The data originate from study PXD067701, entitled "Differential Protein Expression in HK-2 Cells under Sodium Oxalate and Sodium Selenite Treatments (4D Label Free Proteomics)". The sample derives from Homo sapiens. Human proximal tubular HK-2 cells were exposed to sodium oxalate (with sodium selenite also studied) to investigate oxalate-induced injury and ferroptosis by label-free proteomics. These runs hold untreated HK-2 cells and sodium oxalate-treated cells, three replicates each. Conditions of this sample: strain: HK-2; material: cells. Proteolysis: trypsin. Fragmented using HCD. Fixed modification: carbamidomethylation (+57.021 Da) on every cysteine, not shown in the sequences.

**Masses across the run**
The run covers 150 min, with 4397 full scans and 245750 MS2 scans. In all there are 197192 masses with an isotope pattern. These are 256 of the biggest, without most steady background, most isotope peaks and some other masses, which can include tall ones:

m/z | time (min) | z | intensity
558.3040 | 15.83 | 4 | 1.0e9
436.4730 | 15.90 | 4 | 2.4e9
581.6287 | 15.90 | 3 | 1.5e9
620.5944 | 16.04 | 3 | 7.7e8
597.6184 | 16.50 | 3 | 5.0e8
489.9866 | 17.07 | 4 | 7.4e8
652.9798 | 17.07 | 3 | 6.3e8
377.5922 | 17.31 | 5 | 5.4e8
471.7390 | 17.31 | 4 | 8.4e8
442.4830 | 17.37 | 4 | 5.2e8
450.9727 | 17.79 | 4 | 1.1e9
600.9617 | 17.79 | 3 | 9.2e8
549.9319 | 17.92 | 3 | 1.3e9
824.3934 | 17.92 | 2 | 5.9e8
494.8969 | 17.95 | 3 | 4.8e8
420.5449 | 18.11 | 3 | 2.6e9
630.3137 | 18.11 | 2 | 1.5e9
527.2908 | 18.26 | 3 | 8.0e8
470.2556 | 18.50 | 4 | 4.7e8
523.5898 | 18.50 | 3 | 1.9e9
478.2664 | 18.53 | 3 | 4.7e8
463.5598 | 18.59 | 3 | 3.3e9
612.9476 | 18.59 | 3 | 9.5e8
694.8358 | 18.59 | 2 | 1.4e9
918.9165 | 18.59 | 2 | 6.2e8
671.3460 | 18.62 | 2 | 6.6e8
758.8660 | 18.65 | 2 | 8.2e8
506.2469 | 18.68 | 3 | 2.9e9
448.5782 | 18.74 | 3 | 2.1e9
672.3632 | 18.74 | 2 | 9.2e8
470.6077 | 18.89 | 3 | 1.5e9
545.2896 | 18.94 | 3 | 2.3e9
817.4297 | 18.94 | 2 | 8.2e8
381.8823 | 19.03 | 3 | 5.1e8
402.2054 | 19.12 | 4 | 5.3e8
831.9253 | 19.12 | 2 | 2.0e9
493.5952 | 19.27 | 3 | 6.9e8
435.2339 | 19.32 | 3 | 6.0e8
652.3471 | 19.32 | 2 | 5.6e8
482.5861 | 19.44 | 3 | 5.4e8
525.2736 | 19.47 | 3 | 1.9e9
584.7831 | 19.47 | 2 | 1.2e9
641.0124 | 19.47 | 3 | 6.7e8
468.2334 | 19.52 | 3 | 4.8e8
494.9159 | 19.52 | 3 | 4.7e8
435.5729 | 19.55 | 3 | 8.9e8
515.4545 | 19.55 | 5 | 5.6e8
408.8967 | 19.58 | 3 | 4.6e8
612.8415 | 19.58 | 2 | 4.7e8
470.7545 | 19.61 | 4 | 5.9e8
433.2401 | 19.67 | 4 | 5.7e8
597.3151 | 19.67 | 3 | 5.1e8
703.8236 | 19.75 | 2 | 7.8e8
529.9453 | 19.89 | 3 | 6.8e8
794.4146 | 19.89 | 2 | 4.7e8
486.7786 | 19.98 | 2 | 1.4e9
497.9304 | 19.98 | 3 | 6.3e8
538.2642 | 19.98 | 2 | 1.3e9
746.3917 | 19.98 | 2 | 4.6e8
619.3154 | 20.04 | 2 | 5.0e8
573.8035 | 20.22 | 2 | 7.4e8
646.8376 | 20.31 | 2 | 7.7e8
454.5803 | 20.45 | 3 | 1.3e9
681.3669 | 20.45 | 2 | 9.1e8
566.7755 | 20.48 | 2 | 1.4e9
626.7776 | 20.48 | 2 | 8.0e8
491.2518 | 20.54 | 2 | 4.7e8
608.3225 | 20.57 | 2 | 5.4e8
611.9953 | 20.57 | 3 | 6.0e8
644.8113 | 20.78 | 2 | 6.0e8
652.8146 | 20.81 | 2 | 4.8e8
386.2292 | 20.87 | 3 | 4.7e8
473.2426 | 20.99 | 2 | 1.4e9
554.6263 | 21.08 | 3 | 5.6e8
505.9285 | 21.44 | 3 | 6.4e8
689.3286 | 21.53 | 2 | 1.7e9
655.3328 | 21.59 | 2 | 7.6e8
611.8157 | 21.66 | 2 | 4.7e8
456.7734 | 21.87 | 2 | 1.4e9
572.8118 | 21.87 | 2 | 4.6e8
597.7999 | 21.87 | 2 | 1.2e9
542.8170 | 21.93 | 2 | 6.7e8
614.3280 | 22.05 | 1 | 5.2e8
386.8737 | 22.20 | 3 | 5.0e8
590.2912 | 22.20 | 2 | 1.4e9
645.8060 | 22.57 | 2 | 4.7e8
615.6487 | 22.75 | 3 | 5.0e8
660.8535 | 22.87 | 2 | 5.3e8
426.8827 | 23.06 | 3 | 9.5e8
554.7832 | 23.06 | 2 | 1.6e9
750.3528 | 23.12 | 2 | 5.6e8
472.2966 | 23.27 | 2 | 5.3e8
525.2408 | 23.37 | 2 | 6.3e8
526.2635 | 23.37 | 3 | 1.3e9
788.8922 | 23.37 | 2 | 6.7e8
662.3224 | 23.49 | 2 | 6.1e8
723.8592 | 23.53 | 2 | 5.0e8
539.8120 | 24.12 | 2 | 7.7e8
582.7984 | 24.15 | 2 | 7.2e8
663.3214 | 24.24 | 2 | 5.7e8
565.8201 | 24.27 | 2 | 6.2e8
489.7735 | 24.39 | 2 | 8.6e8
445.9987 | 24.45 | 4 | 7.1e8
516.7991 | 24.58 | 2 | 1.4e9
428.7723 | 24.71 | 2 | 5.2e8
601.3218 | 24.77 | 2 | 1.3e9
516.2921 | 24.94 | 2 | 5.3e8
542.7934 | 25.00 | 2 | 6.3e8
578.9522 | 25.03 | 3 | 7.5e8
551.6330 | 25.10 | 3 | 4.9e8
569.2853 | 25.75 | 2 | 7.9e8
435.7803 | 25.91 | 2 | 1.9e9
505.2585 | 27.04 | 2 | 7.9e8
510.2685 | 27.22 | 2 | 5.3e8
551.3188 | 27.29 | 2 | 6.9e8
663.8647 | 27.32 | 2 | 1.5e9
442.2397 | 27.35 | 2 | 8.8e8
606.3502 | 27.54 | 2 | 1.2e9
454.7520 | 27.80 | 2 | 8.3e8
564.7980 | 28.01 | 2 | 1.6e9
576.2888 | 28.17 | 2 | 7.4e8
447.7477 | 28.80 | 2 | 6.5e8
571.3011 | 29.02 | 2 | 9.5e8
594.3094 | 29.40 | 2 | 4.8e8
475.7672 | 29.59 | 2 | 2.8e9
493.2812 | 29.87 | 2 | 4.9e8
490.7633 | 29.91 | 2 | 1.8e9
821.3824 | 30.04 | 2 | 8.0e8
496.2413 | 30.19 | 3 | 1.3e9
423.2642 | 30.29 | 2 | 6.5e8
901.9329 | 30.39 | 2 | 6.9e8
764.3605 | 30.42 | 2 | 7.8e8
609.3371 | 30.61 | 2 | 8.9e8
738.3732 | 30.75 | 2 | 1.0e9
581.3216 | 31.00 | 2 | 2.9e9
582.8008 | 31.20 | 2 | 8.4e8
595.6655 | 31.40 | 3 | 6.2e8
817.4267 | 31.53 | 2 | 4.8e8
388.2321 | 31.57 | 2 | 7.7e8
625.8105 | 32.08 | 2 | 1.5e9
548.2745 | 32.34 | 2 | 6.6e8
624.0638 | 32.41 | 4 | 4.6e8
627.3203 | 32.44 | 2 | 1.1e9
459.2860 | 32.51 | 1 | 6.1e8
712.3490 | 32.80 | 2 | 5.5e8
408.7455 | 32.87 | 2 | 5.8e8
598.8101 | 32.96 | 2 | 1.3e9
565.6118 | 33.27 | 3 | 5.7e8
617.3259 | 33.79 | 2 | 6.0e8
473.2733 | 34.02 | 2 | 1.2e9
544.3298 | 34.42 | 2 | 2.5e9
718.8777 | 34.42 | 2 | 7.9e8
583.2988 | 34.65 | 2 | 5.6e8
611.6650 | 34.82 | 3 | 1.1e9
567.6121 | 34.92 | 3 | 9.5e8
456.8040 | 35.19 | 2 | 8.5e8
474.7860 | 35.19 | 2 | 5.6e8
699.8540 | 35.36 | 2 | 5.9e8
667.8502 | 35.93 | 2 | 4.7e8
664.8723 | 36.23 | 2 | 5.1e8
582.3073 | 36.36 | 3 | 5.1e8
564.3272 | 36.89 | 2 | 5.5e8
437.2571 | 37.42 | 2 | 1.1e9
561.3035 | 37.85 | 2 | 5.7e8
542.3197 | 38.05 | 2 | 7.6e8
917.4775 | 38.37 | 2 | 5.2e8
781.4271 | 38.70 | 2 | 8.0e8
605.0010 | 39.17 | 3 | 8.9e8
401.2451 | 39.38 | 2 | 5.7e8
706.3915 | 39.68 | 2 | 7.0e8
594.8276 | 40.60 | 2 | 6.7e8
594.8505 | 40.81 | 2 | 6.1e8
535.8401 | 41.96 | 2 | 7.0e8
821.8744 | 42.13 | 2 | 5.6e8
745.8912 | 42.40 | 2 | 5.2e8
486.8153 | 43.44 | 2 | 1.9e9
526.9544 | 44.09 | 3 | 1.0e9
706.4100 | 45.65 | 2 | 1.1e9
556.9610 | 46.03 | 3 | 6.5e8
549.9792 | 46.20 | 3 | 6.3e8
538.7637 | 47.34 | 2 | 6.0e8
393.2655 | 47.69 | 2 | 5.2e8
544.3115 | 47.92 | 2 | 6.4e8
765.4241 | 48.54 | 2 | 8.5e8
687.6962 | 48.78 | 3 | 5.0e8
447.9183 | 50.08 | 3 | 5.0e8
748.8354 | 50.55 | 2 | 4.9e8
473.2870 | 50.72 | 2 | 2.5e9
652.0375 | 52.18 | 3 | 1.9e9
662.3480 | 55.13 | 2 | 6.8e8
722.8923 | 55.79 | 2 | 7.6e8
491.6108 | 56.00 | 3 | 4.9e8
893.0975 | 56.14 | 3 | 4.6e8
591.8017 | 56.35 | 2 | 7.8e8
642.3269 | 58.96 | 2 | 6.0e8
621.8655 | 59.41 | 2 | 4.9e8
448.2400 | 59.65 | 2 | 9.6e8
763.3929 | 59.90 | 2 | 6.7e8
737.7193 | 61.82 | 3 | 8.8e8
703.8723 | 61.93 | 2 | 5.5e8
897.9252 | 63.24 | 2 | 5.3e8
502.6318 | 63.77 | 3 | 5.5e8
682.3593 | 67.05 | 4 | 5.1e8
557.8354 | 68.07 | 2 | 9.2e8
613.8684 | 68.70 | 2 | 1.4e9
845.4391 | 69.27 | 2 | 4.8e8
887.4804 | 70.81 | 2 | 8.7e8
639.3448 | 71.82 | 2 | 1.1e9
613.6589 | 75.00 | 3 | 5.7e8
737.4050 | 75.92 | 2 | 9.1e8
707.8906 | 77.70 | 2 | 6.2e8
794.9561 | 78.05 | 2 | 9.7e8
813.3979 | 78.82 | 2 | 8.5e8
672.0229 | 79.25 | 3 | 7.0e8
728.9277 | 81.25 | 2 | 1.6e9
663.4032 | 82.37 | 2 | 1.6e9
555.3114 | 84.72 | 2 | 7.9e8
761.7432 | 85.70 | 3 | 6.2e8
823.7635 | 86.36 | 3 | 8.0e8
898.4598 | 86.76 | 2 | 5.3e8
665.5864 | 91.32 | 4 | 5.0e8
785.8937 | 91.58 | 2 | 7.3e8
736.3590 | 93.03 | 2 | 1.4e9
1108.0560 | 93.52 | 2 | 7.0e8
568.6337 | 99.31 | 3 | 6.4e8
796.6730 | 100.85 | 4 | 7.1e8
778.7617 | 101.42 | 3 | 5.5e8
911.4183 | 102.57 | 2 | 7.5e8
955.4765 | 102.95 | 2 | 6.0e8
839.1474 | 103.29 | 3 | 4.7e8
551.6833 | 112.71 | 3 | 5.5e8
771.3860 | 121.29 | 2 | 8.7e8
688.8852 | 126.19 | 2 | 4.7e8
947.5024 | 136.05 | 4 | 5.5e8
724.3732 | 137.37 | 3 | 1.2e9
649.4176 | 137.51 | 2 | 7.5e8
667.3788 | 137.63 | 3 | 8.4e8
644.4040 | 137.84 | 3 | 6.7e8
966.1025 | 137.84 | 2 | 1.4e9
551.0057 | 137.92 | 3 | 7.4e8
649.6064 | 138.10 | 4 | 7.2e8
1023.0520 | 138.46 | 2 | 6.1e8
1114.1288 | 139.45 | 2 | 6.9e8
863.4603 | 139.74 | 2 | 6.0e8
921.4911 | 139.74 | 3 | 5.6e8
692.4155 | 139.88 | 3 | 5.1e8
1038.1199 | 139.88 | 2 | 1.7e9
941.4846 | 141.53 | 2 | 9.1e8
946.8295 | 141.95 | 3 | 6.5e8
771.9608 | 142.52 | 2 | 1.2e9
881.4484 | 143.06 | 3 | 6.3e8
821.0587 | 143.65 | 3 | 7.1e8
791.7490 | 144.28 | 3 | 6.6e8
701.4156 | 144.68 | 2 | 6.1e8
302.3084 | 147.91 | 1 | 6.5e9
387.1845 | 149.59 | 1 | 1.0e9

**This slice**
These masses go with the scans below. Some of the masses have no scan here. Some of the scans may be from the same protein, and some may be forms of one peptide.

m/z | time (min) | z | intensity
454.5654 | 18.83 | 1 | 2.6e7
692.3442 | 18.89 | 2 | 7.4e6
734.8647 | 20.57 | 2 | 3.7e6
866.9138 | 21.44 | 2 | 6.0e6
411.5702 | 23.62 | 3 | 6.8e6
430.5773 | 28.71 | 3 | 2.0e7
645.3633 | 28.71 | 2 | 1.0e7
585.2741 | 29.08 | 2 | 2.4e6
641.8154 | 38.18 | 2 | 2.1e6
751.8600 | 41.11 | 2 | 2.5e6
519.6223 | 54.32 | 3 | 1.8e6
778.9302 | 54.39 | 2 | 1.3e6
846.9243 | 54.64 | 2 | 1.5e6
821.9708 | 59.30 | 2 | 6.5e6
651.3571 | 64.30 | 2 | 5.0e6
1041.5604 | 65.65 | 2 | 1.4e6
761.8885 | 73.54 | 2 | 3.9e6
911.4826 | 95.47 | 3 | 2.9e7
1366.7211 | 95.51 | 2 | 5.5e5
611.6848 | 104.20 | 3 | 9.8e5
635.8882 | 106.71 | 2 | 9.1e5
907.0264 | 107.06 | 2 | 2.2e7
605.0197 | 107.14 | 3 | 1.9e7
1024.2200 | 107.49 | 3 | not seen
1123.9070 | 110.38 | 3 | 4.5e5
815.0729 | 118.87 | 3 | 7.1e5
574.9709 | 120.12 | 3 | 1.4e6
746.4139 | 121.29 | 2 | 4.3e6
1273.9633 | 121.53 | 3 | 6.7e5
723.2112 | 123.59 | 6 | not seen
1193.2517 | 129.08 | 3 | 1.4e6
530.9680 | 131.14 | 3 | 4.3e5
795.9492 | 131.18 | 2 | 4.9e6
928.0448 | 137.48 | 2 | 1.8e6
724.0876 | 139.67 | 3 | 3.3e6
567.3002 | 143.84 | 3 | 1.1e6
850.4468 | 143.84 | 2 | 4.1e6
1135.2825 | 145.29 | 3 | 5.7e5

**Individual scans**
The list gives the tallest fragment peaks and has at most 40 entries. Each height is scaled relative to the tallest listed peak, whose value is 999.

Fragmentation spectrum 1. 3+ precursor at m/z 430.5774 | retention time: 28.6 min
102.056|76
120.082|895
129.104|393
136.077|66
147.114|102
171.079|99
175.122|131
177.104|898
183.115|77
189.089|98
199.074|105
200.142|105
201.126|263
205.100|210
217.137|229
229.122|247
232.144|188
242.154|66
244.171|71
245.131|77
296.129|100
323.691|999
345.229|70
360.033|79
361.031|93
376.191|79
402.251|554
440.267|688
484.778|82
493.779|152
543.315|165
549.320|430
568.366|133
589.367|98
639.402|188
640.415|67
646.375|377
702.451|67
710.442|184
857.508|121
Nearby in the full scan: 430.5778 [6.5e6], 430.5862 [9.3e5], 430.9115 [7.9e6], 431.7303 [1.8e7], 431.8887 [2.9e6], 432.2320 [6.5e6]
Match: GFVEFAAKPPAR
Confidence: 0.99
Ion assignments: 177.10 is a(2), 120.08 is immonium F, 440.27 is y(4), 201.13 is internal-VE-CO, 229.12 is internal-VE, 205.10 is b(2), 639.40 is y(6), 710.44 is y(7), 543.32 is y(10)++, 493.78 is y(9)++, 568.37 is y(5), 175.12 is y(1), 857.51 is y(8), 200.14 is internal-AK, 484.78 is y(9)-H2O++, 376.19 is internal-FVE, 102.06 is immonium E

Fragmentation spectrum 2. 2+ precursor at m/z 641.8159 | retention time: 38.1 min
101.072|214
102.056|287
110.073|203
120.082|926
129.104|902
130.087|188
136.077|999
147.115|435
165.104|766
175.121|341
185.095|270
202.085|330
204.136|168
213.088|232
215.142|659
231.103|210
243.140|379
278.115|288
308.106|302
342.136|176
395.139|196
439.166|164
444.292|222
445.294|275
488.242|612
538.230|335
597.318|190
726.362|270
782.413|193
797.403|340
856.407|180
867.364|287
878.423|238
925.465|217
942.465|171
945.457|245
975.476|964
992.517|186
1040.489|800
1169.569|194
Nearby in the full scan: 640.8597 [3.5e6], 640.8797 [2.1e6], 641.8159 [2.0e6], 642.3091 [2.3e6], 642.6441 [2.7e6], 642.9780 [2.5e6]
Match: IEDQAEQFFR
Confidence: 0.99
Ion assignments: 120.08 is immonium F, 1040.49 is y(8), 215.14 is a(2), 243.14 is b(2), 175.12 is y(1), 797.40 is y(6), 102.06 is immonium E, 726.36 is y(5), 925.47 is y(7), 101.07 is immonium Q, 597.32 is y(4)

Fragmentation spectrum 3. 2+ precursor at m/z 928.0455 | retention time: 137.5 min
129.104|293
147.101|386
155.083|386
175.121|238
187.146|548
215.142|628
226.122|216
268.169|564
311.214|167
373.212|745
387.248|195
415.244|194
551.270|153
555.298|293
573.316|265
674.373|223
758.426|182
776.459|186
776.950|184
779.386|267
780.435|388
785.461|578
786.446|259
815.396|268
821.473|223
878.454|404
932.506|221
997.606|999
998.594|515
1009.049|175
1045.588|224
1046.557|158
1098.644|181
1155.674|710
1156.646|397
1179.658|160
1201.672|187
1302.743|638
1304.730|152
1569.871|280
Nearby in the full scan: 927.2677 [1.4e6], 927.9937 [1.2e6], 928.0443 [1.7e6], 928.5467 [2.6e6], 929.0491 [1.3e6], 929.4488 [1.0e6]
Match: TIAPGLFGTPLLTSLPEK
Confidence: 0.99
Ion assignments: 997.61 is y(9), 373.21 is y(3), 1155.67 is y(11), 1302.74 is y(12), 215.14 is b(2), 785.46 is y(15)++, 268.17 is b(3)-H2O, 187.15 is a(2), 155.08 is internal-PG, 129.10 is y(1)-H2O, 1569.87 is y(15), 573.32 is y(5), 674.37 is y(6), 226.12 is internal-APG, 776.46 is y(15)-H2O++, 776.95 is y(15)-NH3++, 1098.64 is y(10)

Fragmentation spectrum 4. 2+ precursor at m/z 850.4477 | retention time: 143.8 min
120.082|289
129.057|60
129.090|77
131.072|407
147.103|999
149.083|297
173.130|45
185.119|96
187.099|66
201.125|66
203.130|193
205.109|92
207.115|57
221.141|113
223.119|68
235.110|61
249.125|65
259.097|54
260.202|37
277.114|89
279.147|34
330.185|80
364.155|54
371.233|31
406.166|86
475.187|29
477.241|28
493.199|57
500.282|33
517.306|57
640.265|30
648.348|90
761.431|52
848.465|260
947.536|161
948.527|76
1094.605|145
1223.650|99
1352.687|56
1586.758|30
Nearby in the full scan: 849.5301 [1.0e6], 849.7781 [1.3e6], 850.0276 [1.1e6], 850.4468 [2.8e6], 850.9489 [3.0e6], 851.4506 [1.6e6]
Match: ISFEEFVSLMQELK
Confidence: 0.99
Ion assignments: 120.08 is immonium F, 848.47 is y(7), 947.54 is y(8), 1094.61 is y(9), 1223.65 is y(10), 648.35 is y(5), 406.17 is internal-FEE, 330.19 is b(3)-H2O, 201.13 is b(2), 517.31 is y(4), 493.20 is internal-SFEE, 1352.69 is y(11), 364.16 is internal-SFE, 761.43 is y(6), 173.13 is a(2), 260.20 is y(2), 500.28 is y(4)-NH3, 371.23 is y(3)-H2O, 477.24 is b(4)

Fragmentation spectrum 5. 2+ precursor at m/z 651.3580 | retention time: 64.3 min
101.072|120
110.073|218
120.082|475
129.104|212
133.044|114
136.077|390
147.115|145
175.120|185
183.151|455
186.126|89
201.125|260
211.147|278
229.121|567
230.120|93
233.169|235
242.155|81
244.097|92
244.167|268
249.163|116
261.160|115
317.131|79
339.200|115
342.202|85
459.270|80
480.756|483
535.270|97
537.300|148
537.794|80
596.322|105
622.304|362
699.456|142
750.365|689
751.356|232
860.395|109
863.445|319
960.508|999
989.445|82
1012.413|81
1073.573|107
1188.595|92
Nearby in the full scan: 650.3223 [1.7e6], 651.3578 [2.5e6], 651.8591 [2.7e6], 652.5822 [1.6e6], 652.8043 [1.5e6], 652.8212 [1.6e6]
Match: IDLPIQSSLCR
Confidence: 0.99
Ion assignments: 960.51 is y(8), 750.37 is y(6), 229.12 is b(2), 480.76 is y(8)++, 183.15 is internal-LP-CO, 622.30 is y(5), 863.45 is y(7), 211.15 is internal-LP, 201.13 is a(2), 175.12 is y(1), 537.30 is y(9)++, 101.07 is immonium Q, 133.04 is immonium C(cam), 1073.57 is y(9), 535.27 is y(4), 1188.60 is y(10), 342.20 is b(3)

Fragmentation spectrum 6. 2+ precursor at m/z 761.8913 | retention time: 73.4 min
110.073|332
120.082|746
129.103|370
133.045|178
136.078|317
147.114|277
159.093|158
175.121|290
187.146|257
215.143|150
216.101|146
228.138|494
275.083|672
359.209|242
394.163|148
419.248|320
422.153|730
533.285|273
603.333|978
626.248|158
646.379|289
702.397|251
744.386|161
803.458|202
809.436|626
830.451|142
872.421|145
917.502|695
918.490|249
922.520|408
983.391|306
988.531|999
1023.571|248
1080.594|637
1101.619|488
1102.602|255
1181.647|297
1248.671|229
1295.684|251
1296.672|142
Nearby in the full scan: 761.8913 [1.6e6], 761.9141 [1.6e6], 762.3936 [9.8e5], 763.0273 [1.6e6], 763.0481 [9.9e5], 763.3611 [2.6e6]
Match: CNFLASQVPFPSR
Confidence: 0.99
Ion assignments: 988.53 is y(9), 603.33 is y(5), 120.08 is immonium F, 422.15 is b(3), 917.50 is y(8), 275.08 is b(2), 228.14 is internal-QV, 1101.62 is y(10), 175.12 is y(1), 702.40 is y(6), 359.21 is y(3), 1248.67 is y(11), 133.05 is a(1), 394.16 is a(3), 216.10 is internal-SQ, 830.45 is y(7)

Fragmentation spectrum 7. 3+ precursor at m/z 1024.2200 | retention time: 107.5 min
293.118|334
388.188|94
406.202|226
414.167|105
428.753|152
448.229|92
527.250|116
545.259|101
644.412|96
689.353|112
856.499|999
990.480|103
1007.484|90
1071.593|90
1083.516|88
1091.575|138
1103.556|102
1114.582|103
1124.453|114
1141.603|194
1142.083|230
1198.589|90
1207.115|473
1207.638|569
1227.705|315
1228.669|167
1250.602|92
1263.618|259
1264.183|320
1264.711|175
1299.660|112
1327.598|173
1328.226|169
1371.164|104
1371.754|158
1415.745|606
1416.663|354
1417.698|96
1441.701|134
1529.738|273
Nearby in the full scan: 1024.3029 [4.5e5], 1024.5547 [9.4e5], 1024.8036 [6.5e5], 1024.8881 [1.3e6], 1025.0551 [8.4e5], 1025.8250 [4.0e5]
Match: LSESGAIMTDLEENPKKPIEDVLLSSVR
Confidence: 0.60
Ion assignments: 1207.12 is y(21)++, 1227.71 is y(11), 1141.60 is y(20)++, 527.25 is b(6)-H2O, 545.26 is b(6), 1083.52 is b(20)-NH3++

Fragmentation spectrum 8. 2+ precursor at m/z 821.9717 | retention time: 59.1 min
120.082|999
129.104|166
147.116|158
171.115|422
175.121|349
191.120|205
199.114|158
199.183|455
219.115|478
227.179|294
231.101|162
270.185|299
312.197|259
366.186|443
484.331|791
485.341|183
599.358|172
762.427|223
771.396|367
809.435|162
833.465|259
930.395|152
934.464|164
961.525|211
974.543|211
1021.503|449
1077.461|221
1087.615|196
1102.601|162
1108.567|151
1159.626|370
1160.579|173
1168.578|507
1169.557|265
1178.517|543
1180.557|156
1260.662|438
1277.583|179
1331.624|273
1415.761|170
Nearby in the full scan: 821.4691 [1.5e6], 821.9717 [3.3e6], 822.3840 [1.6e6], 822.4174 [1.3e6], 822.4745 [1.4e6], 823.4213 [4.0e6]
Match: VAVITGGASGLGLATAER
Confidence: 0.90
Ion assignments: 1260.66 is y(14), 171.12 is b(2), 1159.63 is y(13), 175.12 is y(1), 270.19 is b(3), 974.54 is y(10), 1102.60 is y(12)

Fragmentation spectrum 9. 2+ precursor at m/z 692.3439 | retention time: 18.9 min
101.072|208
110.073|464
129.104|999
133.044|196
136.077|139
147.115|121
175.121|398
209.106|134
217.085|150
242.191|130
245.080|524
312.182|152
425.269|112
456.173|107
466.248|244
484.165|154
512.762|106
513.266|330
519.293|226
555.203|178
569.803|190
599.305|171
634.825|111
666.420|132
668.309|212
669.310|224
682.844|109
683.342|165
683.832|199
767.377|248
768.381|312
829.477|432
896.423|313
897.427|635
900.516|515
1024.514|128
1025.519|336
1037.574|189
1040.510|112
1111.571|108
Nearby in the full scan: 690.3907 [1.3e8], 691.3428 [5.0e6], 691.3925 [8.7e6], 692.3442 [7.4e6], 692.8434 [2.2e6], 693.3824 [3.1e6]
Match: DACHAYQIIHR
Confidence: 0.99
Ion assignments: 900.52 is y(7), 110.07 is immonium H, 829.48 is y(6), 175.12 is y(1), 519.29 is y(8)++, 101.07 is immonium Q, 683.83 is p-NH3++, 133.04 is immonium C(cam), 1037.57 is y(8), 555.20 is b(5), 599.31 is y(9)++, 683.34 is p-H2O++, 484.17 is b(4), 312.18 is y(2), 136.08 is immonium Y, 666.42 is y(5), 425.27 is y(3), 634.83 is y(10)++, 456.17 is a(4)

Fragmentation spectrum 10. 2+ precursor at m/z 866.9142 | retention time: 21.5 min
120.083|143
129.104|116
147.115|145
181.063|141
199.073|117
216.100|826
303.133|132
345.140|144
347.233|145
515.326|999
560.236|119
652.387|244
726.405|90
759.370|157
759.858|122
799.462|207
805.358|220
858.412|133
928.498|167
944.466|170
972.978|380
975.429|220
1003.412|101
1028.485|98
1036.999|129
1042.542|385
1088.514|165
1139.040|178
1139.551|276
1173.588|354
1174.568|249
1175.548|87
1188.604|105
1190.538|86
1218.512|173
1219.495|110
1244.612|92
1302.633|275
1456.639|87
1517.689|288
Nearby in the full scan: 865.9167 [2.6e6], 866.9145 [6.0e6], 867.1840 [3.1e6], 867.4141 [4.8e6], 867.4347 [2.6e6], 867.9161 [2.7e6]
Match: NTSQDREREVDNNR
Confidence: 0.60
Ion assignments: 216.10 is b(2), 1302.63 is y(10), 759.37 is y(12)++, 858.41 is p-NH3++, 303.13 is b(3), 199.07 is b(2)-NH3

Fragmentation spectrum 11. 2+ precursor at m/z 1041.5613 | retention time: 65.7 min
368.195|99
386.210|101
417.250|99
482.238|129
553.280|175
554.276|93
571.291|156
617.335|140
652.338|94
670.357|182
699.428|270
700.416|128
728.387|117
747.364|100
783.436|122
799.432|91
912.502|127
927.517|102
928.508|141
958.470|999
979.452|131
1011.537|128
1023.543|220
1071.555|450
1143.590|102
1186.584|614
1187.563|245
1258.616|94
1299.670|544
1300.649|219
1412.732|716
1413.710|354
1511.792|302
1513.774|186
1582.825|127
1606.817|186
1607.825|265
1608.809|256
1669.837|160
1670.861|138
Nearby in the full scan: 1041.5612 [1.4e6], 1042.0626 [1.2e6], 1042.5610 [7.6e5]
Match: VGQGASAVLLDLPNSGGEAQAK
Confidence: 0.90
Ion assignments: 958.47 is y(10), 1412.73 is y(14), 1186.58 is y(12), 1299.67 is y(13), 1071.56 is y(11), 1511.79 is y(15), 670.36 is b(8), 553.28 is b(7)-H2O, 571.29 is b(7), 482.24 is b(6)-H2O, 1011.54 is b(11), 1582.83 is y(16), 783.44 is b(9), 747.36 is y(8), 417.25 is y(4), 652.34 is b(8)-H2O

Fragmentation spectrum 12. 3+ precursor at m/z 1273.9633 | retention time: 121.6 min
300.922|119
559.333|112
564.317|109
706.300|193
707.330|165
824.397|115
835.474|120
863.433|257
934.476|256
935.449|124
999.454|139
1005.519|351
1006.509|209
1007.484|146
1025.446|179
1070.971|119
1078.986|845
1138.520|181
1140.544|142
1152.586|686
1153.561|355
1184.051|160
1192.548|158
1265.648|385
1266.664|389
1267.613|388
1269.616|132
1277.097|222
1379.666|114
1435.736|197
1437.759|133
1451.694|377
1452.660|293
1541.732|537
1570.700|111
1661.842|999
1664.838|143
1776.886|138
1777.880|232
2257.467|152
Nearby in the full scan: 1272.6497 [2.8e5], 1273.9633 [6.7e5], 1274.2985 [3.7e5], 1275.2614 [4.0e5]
Match: SPNCQGLMHLQGKPVCSFDPEGLIFAAGVNSEMVK isolated at M+2
Confidence: 0.90
Ion assignments: 1661.84 is y(16), 1078.99 is b(19)++, 1152.59 is y(11), 1267.61 is p-NH3+++, 1265.65 is y(12), 1451.69 is b(13), 1005.52 is y(10), 863.43 is y(8), 934.48 is y(9), 1777.88 is y(17) M+1, 1277.10 is b(23)++, 1435.74 is y(14), 1138.52 is b(10), 1025.45 is b(9), 707.33 is y(6), 1184.05 is y(22)++, 1776.89 is y(17), 824.40 is b(15)++

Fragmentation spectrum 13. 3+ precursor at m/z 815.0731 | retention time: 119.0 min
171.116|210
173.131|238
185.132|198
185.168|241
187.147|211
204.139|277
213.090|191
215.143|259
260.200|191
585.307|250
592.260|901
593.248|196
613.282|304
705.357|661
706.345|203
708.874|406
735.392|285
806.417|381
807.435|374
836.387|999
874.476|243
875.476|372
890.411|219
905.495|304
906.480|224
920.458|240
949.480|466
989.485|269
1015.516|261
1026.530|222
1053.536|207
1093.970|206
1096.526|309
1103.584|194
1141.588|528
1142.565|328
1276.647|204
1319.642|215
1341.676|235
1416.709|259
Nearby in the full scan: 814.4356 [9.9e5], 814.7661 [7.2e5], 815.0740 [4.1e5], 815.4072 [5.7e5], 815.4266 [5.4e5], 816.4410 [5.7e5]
Match: AVTLEASFTPDSQFIMIGSEDGK
Confidence: 0.90
Ion assignments: 836.39 is y(8), 592.26 is y(6), 705.36 is y(7), 949.48 is y(9), 1096.53 is y(10), 204.14 is y(2), 920.46 is b(9), 171.12 is b(2)

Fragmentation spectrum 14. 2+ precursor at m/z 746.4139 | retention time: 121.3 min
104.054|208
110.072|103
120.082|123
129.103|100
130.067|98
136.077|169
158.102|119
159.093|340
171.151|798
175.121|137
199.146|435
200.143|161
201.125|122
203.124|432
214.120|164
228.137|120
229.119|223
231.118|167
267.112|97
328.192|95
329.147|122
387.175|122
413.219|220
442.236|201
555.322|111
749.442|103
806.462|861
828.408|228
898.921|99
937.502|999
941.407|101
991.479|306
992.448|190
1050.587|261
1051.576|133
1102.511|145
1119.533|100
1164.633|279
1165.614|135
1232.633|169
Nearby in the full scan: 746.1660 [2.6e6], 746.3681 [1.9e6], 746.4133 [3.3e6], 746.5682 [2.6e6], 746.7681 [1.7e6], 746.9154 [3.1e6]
Match: LDVNLMGTFNVIR
Confidence: 0.99
Ion assignments: 937.50 is y(8), 806.46 is y(7), 1164.63 is y(10), 1050.59 is y(9), 229.12 is b(2), 104.05 is immonium M, 442.24 is b(4), 214.12 is internal-VN, 200.14 is internal-NL-CO, 175.12 is y(1), 120.08 is immonium F, 329.15 is internal-DVN, 201.13 is a(2), 228.14 is internal-NL, 555.32 is b(5), 749.44 is y(6), 328.19 is b(3)

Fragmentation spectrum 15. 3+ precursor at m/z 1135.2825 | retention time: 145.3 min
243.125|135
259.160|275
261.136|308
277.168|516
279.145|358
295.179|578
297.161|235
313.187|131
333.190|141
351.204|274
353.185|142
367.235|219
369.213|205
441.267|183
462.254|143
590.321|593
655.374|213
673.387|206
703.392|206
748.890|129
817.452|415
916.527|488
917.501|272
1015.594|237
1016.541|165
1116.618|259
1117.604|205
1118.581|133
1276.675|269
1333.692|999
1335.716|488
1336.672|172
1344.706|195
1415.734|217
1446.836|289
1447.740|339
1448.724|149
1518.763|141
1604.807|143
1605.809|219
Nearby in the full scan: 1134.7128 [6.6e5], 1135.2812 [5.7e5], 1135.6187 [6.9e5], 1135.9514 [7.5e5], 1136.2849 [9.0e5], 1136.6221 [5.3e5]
Match: LTPFTISENLNLALNSASAIGCTVVNIGASDLK
Confidence: 0.90
Ion assignments: 1333.69 is y(13), 590.32 is y(6), 916.53 is y(9), 817.45 is y(8), 1276.68 is y(12), 1116.62 is y(11), 1015.59 is y(10), 1605.81 is y(16) M+1, 655.37 is b(6)-H2O, 703.39 is y(7), 673.39 is b(6), 1604.81 is y(16), 462.25 is y(4), 313.19 is internal-VVN

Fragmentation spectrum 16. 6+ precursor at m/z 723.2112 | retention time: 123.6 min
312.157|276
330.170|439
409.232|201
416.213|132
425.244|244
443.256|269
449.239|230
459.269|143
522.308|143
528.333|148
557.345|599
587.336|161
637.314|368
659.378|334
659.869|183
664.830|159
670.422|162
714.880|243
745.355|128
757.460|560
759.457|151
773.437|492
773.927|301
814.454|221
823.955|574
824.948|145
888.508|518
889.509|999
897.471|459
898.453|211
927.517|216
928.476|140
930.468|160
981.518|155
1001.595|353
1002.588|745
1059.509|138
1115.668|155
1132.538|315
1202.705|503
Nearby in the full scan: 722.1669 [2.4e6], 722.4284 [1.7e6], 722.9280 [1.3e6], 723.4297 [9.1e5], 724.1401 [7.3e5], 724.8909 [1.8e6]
Match: KQPFEDVTNPLQIMYSVSQGHRPVINEESLPYDIPHR
Confidence: 0.60
Ion assignments: 897.47 is y(7), 449.24 is y(7)++, 898.45 is y(23)+++, 409.23 is y(3), 522.31 is y(4), 1059.51 is b(9), 745.36 is b(6)

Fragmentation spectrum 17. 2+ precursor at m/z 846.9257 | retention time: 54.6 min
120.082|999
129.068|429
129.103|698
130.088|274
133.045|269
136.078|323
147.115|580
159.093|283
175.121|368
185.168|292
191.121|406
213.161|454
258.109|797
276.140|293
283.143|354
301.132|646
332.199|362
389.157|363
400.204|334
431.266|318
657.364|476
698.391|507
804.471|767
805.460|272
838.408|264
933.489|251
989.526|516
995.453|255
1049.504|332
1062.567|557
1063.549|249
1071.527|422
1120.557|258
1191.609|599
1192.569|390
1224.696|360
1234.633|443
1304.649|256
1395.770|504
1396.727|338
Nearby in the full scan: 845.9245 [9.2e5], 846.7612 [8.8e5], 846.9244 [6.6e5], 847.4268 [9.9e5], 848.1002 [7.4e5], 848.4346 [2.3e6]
Match: GAEMLEEEPLYVNAK
Confidence: 0.99
Ion assignments: 258.11 is b(3), 804.47 is y(7), 129.10 is y(1)-H2O, 1191.61 is y(10), 147.12 is y(1), 1062.57 is y(9), 129.07 is b(2), 389.16 is b(4), 332.20 is y(3), 136.08 is immonium Y, 431.27 is y(4), 130.09 is y(1)-NH3, 838.41 is p-NH3++

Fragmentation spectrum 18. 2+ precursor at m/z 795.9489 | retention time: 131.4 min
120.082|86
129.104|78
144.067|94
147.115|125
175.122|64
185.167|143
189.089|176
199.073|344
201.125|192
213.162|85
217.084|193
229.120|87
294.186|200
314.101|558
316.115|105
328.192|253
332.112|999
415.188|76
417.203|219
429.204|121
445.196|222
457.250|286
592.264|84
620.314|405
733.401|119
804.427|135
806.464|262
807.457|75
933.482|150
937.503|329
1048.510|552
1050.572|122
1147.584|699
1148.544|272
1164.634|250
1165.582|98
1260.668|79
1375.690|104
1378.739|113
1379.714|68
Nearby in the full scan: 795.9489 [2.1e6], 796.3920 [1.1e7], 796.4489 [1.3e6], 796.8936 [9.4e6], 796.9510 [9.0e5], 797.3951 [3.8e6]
Against scan 14, the neutral mass is about 99.07 Da heavier. The peaks in common include scan 14's y(1), y(7), y(8) and y(10). Shifted by that mass: scan 14's b(2) to 328.19 (b(3) here).
Match: VLDVNLMGTFNVIR
Confidence: 0.99
Ion assignments: 937.50 is y(8), 806.46 is y(7), 328.19 is b(3), 1164.63 is y(10), 185.17 is a(2), 1378.74 is y(12), 120.08 is immonium F, 213.16 is b(2), 175.12 is y(1)
Likely interfering peptide: DTDIVDEAIYYFK, charge 2, m/z 796.39; its peaks: 147.12 is y(1), 217.08 is b(2), 294.19 is y(2), 332.11 is b(3), 445.20 is b(4), 457.25 is y(3), 620.31 is y(4), 733.40 is y(5), 933.48 is y(7), 1048.51 is y(8), 1147.58 is y(9), 1260.67 is y(10), 1375.69 is y(11)

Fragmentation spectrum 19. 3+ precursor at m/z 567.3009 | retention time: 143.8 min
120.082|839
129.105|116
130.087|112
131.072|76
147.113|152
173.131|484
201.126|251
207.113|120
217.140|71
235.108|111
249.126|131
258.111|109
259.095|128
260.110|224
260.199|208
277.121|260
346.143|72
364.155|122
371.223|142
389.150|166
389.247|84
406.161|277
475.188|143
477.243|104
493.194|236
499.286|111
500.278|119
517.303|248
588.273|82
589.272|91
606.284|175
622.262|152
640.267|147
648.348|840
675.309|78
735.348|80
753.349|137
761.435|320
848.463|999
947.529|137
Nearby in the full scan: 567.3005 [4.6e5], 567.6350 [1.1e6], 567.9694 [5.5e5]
The same neutral mass as scan 4, in a different charge state and at about the same time. The peaks in common include that scan's b(2), b(4), y(2), y(4), y(5), y(6), y(7) and y(8).
Match: ISFEEFVSLMQELK
Confidence: 0.99
Ion assignments: 848.46 is y(7), 648.35 is y(5), 120.08 is immonium F, 173.13 is a(2), 761.44 is y(6), 277.12 is internal-FE, 201.13 is b(2), 517.30 is y(4), 493.19 is internal-SFEE, 260.11 is internal-MQ, 260.20 is y(2), 606.28 is b(5), 389.15 is internal-MQE, 147.11 is y(1), 371.22 is y(3)-H2O, 753.35 is b(6), 947.53 is y(8), 249.13 is internal-FE-CO, 259.10 is internal-EE, 364.16 is internal-SFE, 207.11 is internal-SF-CO, 500.28 is y(4)-NH3, 129.11 is y(1)-H2O, 130.09 is y(1)-NH3, 499.29 is y(4)-H2O, 235.11 is internal-SF, 258.11 is internal-QE, 477.24 is b(4), 389.25 is y(3), 588.27 is b(5)-H2O, 735.35 is b(6)-H2O, 346.14 is internal-SFE-H2O

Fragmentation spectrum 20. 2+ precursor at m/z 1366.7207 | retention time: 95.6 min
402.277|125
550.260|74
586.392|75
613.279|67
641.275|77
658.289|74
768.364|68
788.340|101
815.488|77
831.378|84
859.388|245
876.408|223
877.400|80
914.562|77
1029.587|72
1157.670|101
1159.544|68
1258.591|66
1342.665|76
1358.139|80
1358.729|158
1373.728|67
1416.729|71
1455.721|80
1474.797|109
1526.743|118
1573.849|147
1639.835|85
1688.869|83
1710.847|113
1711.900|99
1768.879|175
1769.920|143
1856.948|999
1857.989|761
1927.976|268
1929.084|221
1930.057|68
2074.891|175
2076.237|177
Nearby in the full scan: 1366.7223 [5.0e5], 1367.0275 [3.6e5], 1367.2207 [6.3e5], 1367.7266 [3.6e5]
Match: LGNNCVFAPADVTSEKDVQTALALAK
Confidence: 0.90
Ion assignments: 1856.95 is y(18), 859.39 is b(8)-NH3, 876.41 is b(8), 1573.85 is y(15), 402.28 is y(4), 1474.80 is y(14), 788.34 is b(7)-NH3, 1157.67 is y(11), 1688.87 is y(16), 641.28 is b(6)-NH3, 914.56 is y(9), 815.49 is y(8), 586.39 is y(6), 658.29 is b(6), 1029.59 is y(10), 1373.73 is y(13), 1258.59 is b(12)

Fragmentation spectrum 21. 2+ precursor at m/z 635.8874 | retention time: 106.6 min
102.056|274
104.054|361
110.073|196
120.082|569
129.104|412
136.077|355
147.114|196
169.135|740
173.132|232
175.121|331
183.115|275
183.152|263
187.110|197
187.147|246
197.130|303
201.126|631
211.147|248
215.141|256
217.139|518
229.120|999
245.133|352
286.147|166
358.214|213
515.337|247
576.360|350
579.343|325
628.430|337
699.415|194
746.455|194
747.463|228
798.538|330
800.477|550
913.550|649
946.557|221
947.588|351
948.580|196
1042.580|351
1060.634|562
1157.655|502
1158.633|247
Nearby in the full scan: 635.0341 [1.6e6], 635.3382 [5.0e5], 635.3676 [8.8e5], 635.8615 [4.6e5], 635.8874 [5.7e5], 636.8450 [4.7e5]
Match: LPFLTNVTLPR
Confidence: 0.99
Ion assignments: 913.55 is y(8), 120.08 is immonium F, 1060.63 is y(9), 800.48 is y(7), 1157.66 is y(10), 175.12 is y(1), 579.34 is y(10)++, 183.15 is a(2), 211.15 is b(2), 358.21 is b(3), 699.42 is y(6)

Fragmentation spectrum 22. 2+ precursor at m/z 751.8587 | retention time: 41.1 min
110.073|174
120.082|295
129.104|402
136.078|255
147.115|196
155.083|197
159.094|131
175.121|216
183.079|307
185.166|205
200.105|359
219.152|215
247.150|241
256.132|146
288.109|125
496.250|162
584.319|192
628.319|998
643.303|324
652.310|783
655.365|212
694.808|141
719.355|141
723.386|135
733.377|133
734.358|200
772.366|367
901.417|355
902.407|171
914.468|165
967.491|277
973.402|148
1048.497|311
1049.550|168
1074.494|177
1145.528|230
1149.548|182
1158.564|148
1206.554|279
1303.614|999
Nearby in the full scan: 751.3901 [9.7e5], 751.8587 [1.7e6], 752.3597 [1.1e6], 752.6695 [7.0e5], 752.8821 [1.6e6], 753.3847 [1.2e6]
Match: AQPGTFEFEYASR
Confidence: 0.99
Ion assignments: 1303.61 is y(11), 652.31 is y(11)++, 772.37 is y(6), 200.11 is b(2), 901.42 is y(7), 643.30 is y(11)-H2O++, 1048.50 is y(8), 183.08 is b(2)-NH3, 120.08 is immonium F, 1206.55 is y(10), 136.08 is immonium Y, 175.12 is y(1), 155.08 is internal-PG, 1149.55 is y(9), 496.25 is y(4), 256.13 is internal-PGT

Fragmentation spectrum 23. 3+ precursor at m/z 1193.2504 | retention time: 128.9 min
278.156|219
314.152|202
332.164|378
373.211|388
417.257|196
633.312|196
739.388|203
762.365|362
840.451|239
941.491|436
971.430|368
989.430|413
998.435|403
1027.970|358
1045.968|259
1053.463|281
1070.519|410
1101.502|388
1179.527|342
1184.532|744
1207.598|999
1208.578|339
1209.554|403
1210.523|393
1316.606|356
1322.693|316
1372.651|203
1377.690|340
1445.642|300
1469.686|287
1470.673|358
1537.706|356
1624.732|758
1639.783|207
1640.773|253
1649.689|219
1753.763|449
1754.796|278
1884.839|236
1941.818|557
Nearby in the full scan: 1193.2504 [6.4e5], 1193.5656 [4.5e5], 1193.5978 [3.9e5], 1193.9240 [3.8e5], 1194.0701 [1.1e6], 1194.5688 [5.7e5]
Match: no confident match

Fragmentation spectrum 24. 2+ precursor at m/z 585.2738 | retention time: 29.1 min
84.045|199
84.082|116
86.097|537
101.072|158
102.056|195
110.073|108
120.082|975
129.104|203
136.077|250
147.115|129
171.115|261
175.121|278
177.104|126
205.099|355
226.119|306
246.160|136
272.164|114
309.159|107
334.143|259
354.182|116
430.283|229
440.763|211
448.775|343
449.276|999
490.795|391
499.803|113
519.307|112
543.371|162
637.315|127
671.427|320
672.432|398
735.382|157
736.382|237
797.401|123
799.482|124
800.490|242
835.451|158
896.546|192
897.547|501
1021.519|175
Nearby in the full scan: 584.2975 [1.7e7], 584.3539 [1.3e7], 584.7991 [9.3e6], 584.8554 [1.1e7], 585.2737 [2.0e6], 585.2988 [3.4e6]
Match: EDQAEQFFR
Confidence: 0.25
Ion assignments: 120.08 is immonium F, 175.12 is y(1), 84.05 is immonium E-H2O, 102.06 is a(1), 101.07 is immonium Q, 797.40 is y(6)

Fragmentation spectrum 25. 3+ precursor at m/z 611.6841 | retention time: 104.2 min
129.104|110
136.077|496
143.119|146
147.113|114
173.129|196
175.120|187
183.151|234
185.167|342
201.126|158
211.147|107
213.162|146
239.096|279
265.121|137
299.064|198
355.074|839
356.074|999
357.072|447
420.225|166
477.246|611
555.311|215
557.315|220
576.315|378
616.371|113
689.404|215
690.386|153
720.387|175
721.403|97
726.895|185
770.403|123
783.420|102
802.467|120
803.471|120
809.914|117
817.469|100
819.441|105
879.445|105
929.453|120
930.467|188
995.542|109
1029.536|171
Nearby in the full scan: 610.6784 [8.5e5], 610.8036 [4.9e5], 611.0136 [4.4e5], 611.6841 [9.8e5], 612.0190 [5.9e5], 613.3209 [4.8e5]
Match: GIPLCALINQHLSGLAR
Confidence: 0.80
Ion assignments: 175.12 is y(1), 726.90 is y(13)++, 143.12 is a(2), 995.54 is y(9)

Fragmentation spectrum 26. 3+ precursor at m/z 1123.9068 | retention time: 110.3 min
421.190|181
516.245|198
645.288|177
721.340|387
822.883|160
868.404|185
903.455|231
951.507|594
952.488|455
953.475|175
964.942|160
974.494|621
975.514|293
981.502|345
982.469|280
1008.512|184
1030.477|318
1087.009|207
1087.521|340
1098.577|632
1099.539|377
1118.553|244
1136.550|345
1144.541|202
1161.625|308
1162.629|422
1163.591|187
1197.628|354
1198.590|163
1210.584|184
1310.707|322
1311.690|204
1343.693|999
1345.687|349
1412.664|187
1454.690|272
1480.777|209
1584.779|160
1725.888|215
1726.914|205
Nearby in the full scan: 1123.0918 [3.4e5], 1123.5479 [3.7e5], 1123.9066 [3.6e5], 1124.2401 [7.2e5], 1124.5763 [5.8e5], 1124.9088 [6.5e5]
Match: SGPQDHVFIYFTDHGSTGILVFPNEDLHVK
Confidence: 0.90
Ion assignments: 1098.58 is y(9), 951.51 is y(8), 721.34 is b(7), 1197.63 is y(10), 1136.55 is b(21)++, 1310.71 is y(11), 1030.48 is b(19)++, 1725.89 is y(16), 1087.01 is b(20)++, 1144.54 is b(10), 868.40 is b(8), 964.94 is b(18)-H2O++, 822.88 is b(14)++

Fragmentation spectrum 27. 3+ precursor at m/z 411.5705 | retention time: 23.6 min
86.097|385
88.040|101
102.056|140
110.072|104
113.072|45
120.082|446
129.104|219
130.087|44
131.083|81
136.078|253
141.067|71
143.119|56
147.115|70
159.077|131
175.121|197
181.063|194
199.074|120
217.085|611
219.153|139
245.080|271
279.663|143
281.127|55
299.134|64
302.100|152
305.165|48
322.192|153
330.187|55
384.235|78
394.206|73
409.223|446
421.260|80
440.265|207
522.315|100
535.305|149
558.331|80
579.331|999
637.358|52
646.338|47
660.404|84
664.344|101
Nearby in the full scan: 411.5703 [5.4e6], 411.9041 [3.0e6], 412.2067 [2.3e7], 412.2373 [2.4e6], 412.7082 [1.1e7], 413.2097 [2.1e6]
Match: FVEFAAKPPAR
Confidence: 0.30
Ion assignments: 120.08 is immonium F, 440.27 is y(4), 175.12 is y(1), 102.06 is immonium E, 219.15 is a(2)

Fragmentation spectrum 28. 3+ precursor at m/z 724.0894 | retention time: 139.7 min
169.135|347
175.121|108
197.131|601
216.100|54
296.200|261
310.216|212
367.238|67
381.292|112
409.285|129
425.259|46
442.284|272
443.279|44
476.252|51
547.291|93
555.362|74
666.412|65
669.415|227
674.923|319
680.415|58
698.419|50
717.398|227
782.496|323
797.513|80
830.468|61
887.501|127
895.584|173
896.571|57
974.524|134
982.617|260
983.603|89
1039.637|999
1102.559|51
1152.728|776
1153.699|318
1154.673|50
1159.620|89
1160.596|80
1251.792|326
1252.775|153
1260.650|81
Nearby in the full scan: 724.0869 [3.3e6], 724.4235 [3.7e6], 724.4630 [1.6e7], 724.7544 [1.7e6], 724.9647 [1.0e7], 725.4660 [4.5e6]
Match: SVK[+43.0058]GLVAVITGGASGLGLATAER
Confidence: 0.30
Could also be: [+43.0058]-SVKGLVAVITGGASGLGLATAER (prob. 0.10)
The fragments leave the site open.
Ion assignments (first sequence): 717.40 is y(7), 974.52 is y(10), 887.50 is y(9), 175.12 is y(1), 547.29 is y(5), 1159.62 is y(13), 1260.65 is y(14), 830.47 is y(8), 680.42 is b(7)-H2O, 476.25 is y(4), 698.42 is b(7)

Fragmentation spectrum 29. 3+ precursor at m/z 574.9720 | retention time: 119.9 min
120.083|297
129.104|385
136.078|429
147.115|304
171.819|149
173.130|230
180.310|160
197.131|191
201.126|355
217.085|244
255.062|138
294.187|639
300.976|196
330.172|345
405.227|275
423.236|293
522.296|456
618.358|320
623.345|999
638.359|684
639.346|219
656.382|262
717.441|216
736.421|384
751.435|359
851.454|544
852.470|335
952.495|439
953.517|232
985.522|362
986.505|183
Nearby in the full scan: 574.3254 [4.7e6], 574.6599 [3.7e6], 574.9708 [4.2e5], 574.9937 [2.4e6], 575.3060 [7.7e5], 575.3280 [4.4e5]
Match: no reliable match

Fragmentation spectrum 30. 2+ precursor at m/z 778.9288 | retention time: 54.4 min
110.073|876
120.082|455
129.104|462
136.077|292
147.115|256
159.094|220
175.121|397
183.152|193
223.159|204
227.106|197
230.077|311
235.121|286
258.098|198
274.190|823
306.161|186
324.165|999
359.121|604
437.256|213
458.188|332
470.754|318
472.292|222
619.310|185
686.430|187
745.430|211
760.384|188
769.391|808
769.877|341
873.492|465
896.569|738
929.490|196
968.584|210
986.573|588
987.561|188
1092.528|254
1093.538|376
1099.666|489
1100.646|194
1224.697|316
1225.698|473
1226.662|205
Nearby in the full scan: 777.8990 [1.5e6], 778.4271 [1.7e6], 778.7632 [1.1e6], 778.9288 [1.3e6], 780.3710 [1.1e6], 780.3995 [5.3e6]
Match: DNEVLLQIDKDVR
Confidence: 0.99
Ion assignments: 274.19 is y(2), 359.12 is b(3), 986.57 is y(8), 1099.67 is y(9), 873.49 is y(7), 175.12 is y(1), 458.19 is b(4), 230.08 is b(2), 437.26 is y(7)++, 745.43 is y(6)

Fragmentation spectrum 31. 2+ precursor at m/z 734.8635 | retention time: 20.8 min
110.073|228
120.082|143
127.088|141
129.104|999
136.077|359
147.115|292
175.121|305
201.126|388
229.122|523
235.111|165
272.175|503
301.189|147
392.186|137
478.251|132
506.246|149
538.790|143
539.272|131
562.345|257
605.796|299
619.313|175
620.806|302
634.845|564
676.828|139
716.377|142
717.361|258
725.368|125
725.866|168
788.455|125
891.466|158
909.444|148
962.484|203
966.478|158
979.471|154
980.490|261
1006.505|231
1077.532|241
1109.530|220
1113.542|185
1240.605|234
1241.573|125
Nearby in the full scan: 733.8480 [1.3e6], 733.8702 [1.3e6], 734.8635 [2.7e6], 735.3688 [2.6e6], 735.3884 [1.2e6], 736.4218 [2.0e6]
Match: VEYADCVDKLEK
Confidence: 0.90
Ion assignments: 129.10 is y(1)-H2O, 229.12 is b(2), 201.13 is a(2), 136.08 is immonium Y, 620.81 is y(10)++, 147.12 is y(1), 1077.53 is y(9), 1240.61 is y(10), 1006.51 is y(8), 725.87 is p-H2O++, 891.47 is y(7), 392.19 is b(3), 539.27 is y(9)++

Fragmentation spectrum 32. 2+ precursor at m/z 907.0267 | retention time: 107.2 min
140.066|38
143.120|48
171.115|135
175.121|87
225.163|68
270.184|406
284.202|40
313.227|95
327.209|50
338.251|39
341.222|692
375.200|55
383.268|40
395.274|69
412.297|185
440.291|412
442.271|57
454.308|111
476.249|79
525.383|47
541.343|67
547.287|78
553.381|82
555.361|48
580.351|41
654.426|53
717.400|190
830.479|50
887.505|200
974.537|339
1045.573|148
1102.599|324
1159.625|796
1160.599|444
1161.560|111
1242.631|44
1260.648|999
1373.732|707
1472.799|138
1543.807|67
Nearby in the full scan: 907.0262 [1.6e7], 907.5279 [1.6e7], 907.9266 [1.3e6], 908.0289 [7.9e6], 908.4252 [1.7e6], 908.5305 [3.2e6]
Compared with scan 8, the neutral mass is about 170.11 Da heavier. Shared peaks include that scan's y(1), y(10), y(12), y(13) and y(14). Moved by the same mass: scan 8's b(2) to 341.22 (b(4) here), b(3) to 440.29 (b(5) here).
Match: GLVAVITGGASGLGLATAER
Confidence: 0.99
Ion assignments: 1260.65 is y(14), 1159.63 is y(13), 1373.73 is y(15), 341.22 is b(4), 440.29 is b(5), 270.18 is b(3), 974.54 is y(10), 1102.60 is y(12), 887.51 is y(9), 717.40 is y(7), 412.30 is a(5), 1045.57 is y(11), 1472.80 is y(16), 171.12 is b(2), 313.23 is a(4), 175.12 is y(1), 553.38 is b(6), 476.25 is y(4), 547.29 is y(5), 375.20 is y(3), 654.43 is b(7), 830.48 is y(8), 143.12 is a(2), 525.38 is a(6), 284.20 is internal-LVA, 383.27 is internal-LVAV

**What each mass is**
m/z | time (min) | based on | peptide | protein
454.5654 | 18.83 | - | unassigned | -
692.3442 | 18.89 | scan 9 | DACHAYQIIHR | LGMN
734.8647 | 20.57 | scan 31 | VEYADCVDKLEK | NUP188
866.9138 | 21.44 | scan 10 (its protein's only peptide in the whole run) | NTSQDREREVDNNR (uncertain) | H2AP, if the peptide is right (rests on one peptide)
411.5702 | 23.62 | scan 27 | FVEFAAKPPAR (only a guess) | PSPC1, if the peptide is right
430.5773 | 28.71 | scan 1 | GFVEFAAKPPAR | PSPC1
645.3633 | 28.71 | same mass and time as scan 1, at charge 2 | GFVEFAAKPPAR | PSPC1
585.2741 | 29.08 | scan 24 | EDQAEQFFR (only a guess) | PIGK, if the peptide is right
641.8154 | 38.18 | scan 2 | IEDQAEQFFR | PIGK
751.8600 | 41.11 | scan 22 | AQPGTFEFEYASR | PSPC1
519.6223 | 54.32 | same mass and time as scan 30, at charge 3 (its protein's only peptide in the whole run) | DNEVLLQIDKDVR | TBC1D13 (rests on one peptide)
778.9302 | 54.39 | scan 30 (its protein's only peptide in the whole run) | DNEVLLQIDKDVR | TBC1D13 (rests on one peptide)
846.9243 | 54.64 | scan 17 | GAEMLEEEPLYVNAK | NFYA
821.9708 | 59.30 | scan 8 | VAVITGGASGLGLATAER | HSD17B10
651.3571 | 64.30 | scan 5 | IDLPIQSSLCR | HSPA4L
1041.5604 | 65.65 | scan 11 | VGQGASAVLLDLPNSGGEAQAK | HSD17B10
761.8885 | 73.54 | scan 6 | CNFLASQVPFPSR | HSD17B10
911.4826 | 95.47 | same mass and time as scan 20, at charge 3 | LGNNCVFAPADVTSEKDVQTALALAK | HSD17B10
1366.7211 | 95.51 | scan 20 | LGNNCVFAPADVTSEKDVQTALALAK | HSD17B10
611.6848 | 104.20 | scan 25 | GIPLCALINQHLSGLAR (uncertain) | PDCL3, if the peptide is right
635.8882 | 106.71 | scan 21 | LPFLTNVTLPR | LPGAT1
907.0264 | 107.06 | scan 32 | GLVAVITGGASGLGLATAER | HSD17B10
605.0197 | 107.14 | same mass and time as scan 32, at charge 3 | GLVAVITGGASGLGLATAER | HSD17B10
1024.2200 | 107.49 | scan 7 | LSESGAIMTDLEENPKKPIEDVLLSSVR (uncertain) | PDCL3, if the peptide is right
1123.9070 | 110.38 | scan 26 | SGPQDHVFIYFTDHGSTGILVFPNEDLHVK | LGMN
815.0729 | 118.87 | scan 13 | AVTLEASFTPDSQFIMIGSEDGK | WDR82
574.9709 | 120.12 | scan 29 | unassigned | -
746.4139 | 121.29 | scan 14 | LDVNLMGTFNVIR | HSD17B10
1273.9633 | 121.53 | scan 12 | SPNCQGLMHLQGKPVCSFDPEGLIFAAGVNSEMVK isolated at M+2 | WDR82
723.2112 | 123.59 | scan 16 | KQPFEDVTNPLQIMYSVSQGHRPVINEESLPYDIPHR (uncertain) | RIPK2, if the peptide is right
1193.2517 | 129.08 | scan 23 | unassigned | -
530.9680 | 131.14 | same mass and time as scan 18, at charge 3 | VLDVNLMGTFNVIR | HSD17B10
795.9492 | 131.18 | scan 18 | VLDVNLMGTFNVIR | HSD17B10
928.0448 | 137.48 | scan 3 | TIAPGLFGTPLLTSLPEK | HSD17B10
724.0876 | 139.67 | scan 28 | SVK[+43.0058]GLVAVITGGASGLGLATAER (only a guess) | HSD17B10, if the peptide is right
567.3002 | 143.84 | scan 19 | ISFEEFVSLMQELK | PLS1
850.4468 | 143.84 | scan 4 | ISFEEFVSLMQELK | PLS1
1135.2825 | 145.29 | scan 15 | LTPFTISENLNLALNSASAIGCTVVNIGASDLK | PLS1

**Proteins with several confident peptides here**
- Scans 1 and 22: 2 peptides of Paraspeckle component 1 (PSPC1, Q8WXF1). These scans cover residues 199-210 and 266-278 of its 523 residues. Scan 27 may belong here too.
- Scans 3, 6, 8, 11, 14, 18, 20 and 32: 8 peptides of 3-hydroxyacyl-CoA dehydrogenase type-2 (HSD17B10, Q99714). These scans cover residues 10-29, 31-52, 54-79, 117-130, 195-212 and 214-226 of its 261 residues. Scan 28 may belong here too.
- Scans 4, 15 and 19: 2 peptides of Plastin-1 (PLS1, Q14651). These scans cover residues 71-84 and 187-219 of its 629 residues.
- Scans 9 and 26: 2 peptides of Legumain (LGMN, Q99538). These scans cover residues 48-58 and 135-164 of its 433 residues.
- Scans 12 and 13: 2 peptides of WD repeat-containing protein 82 (WDR82, Q6UXN9). These scans cover residues 138-172 and 240-262 of its 313 residues.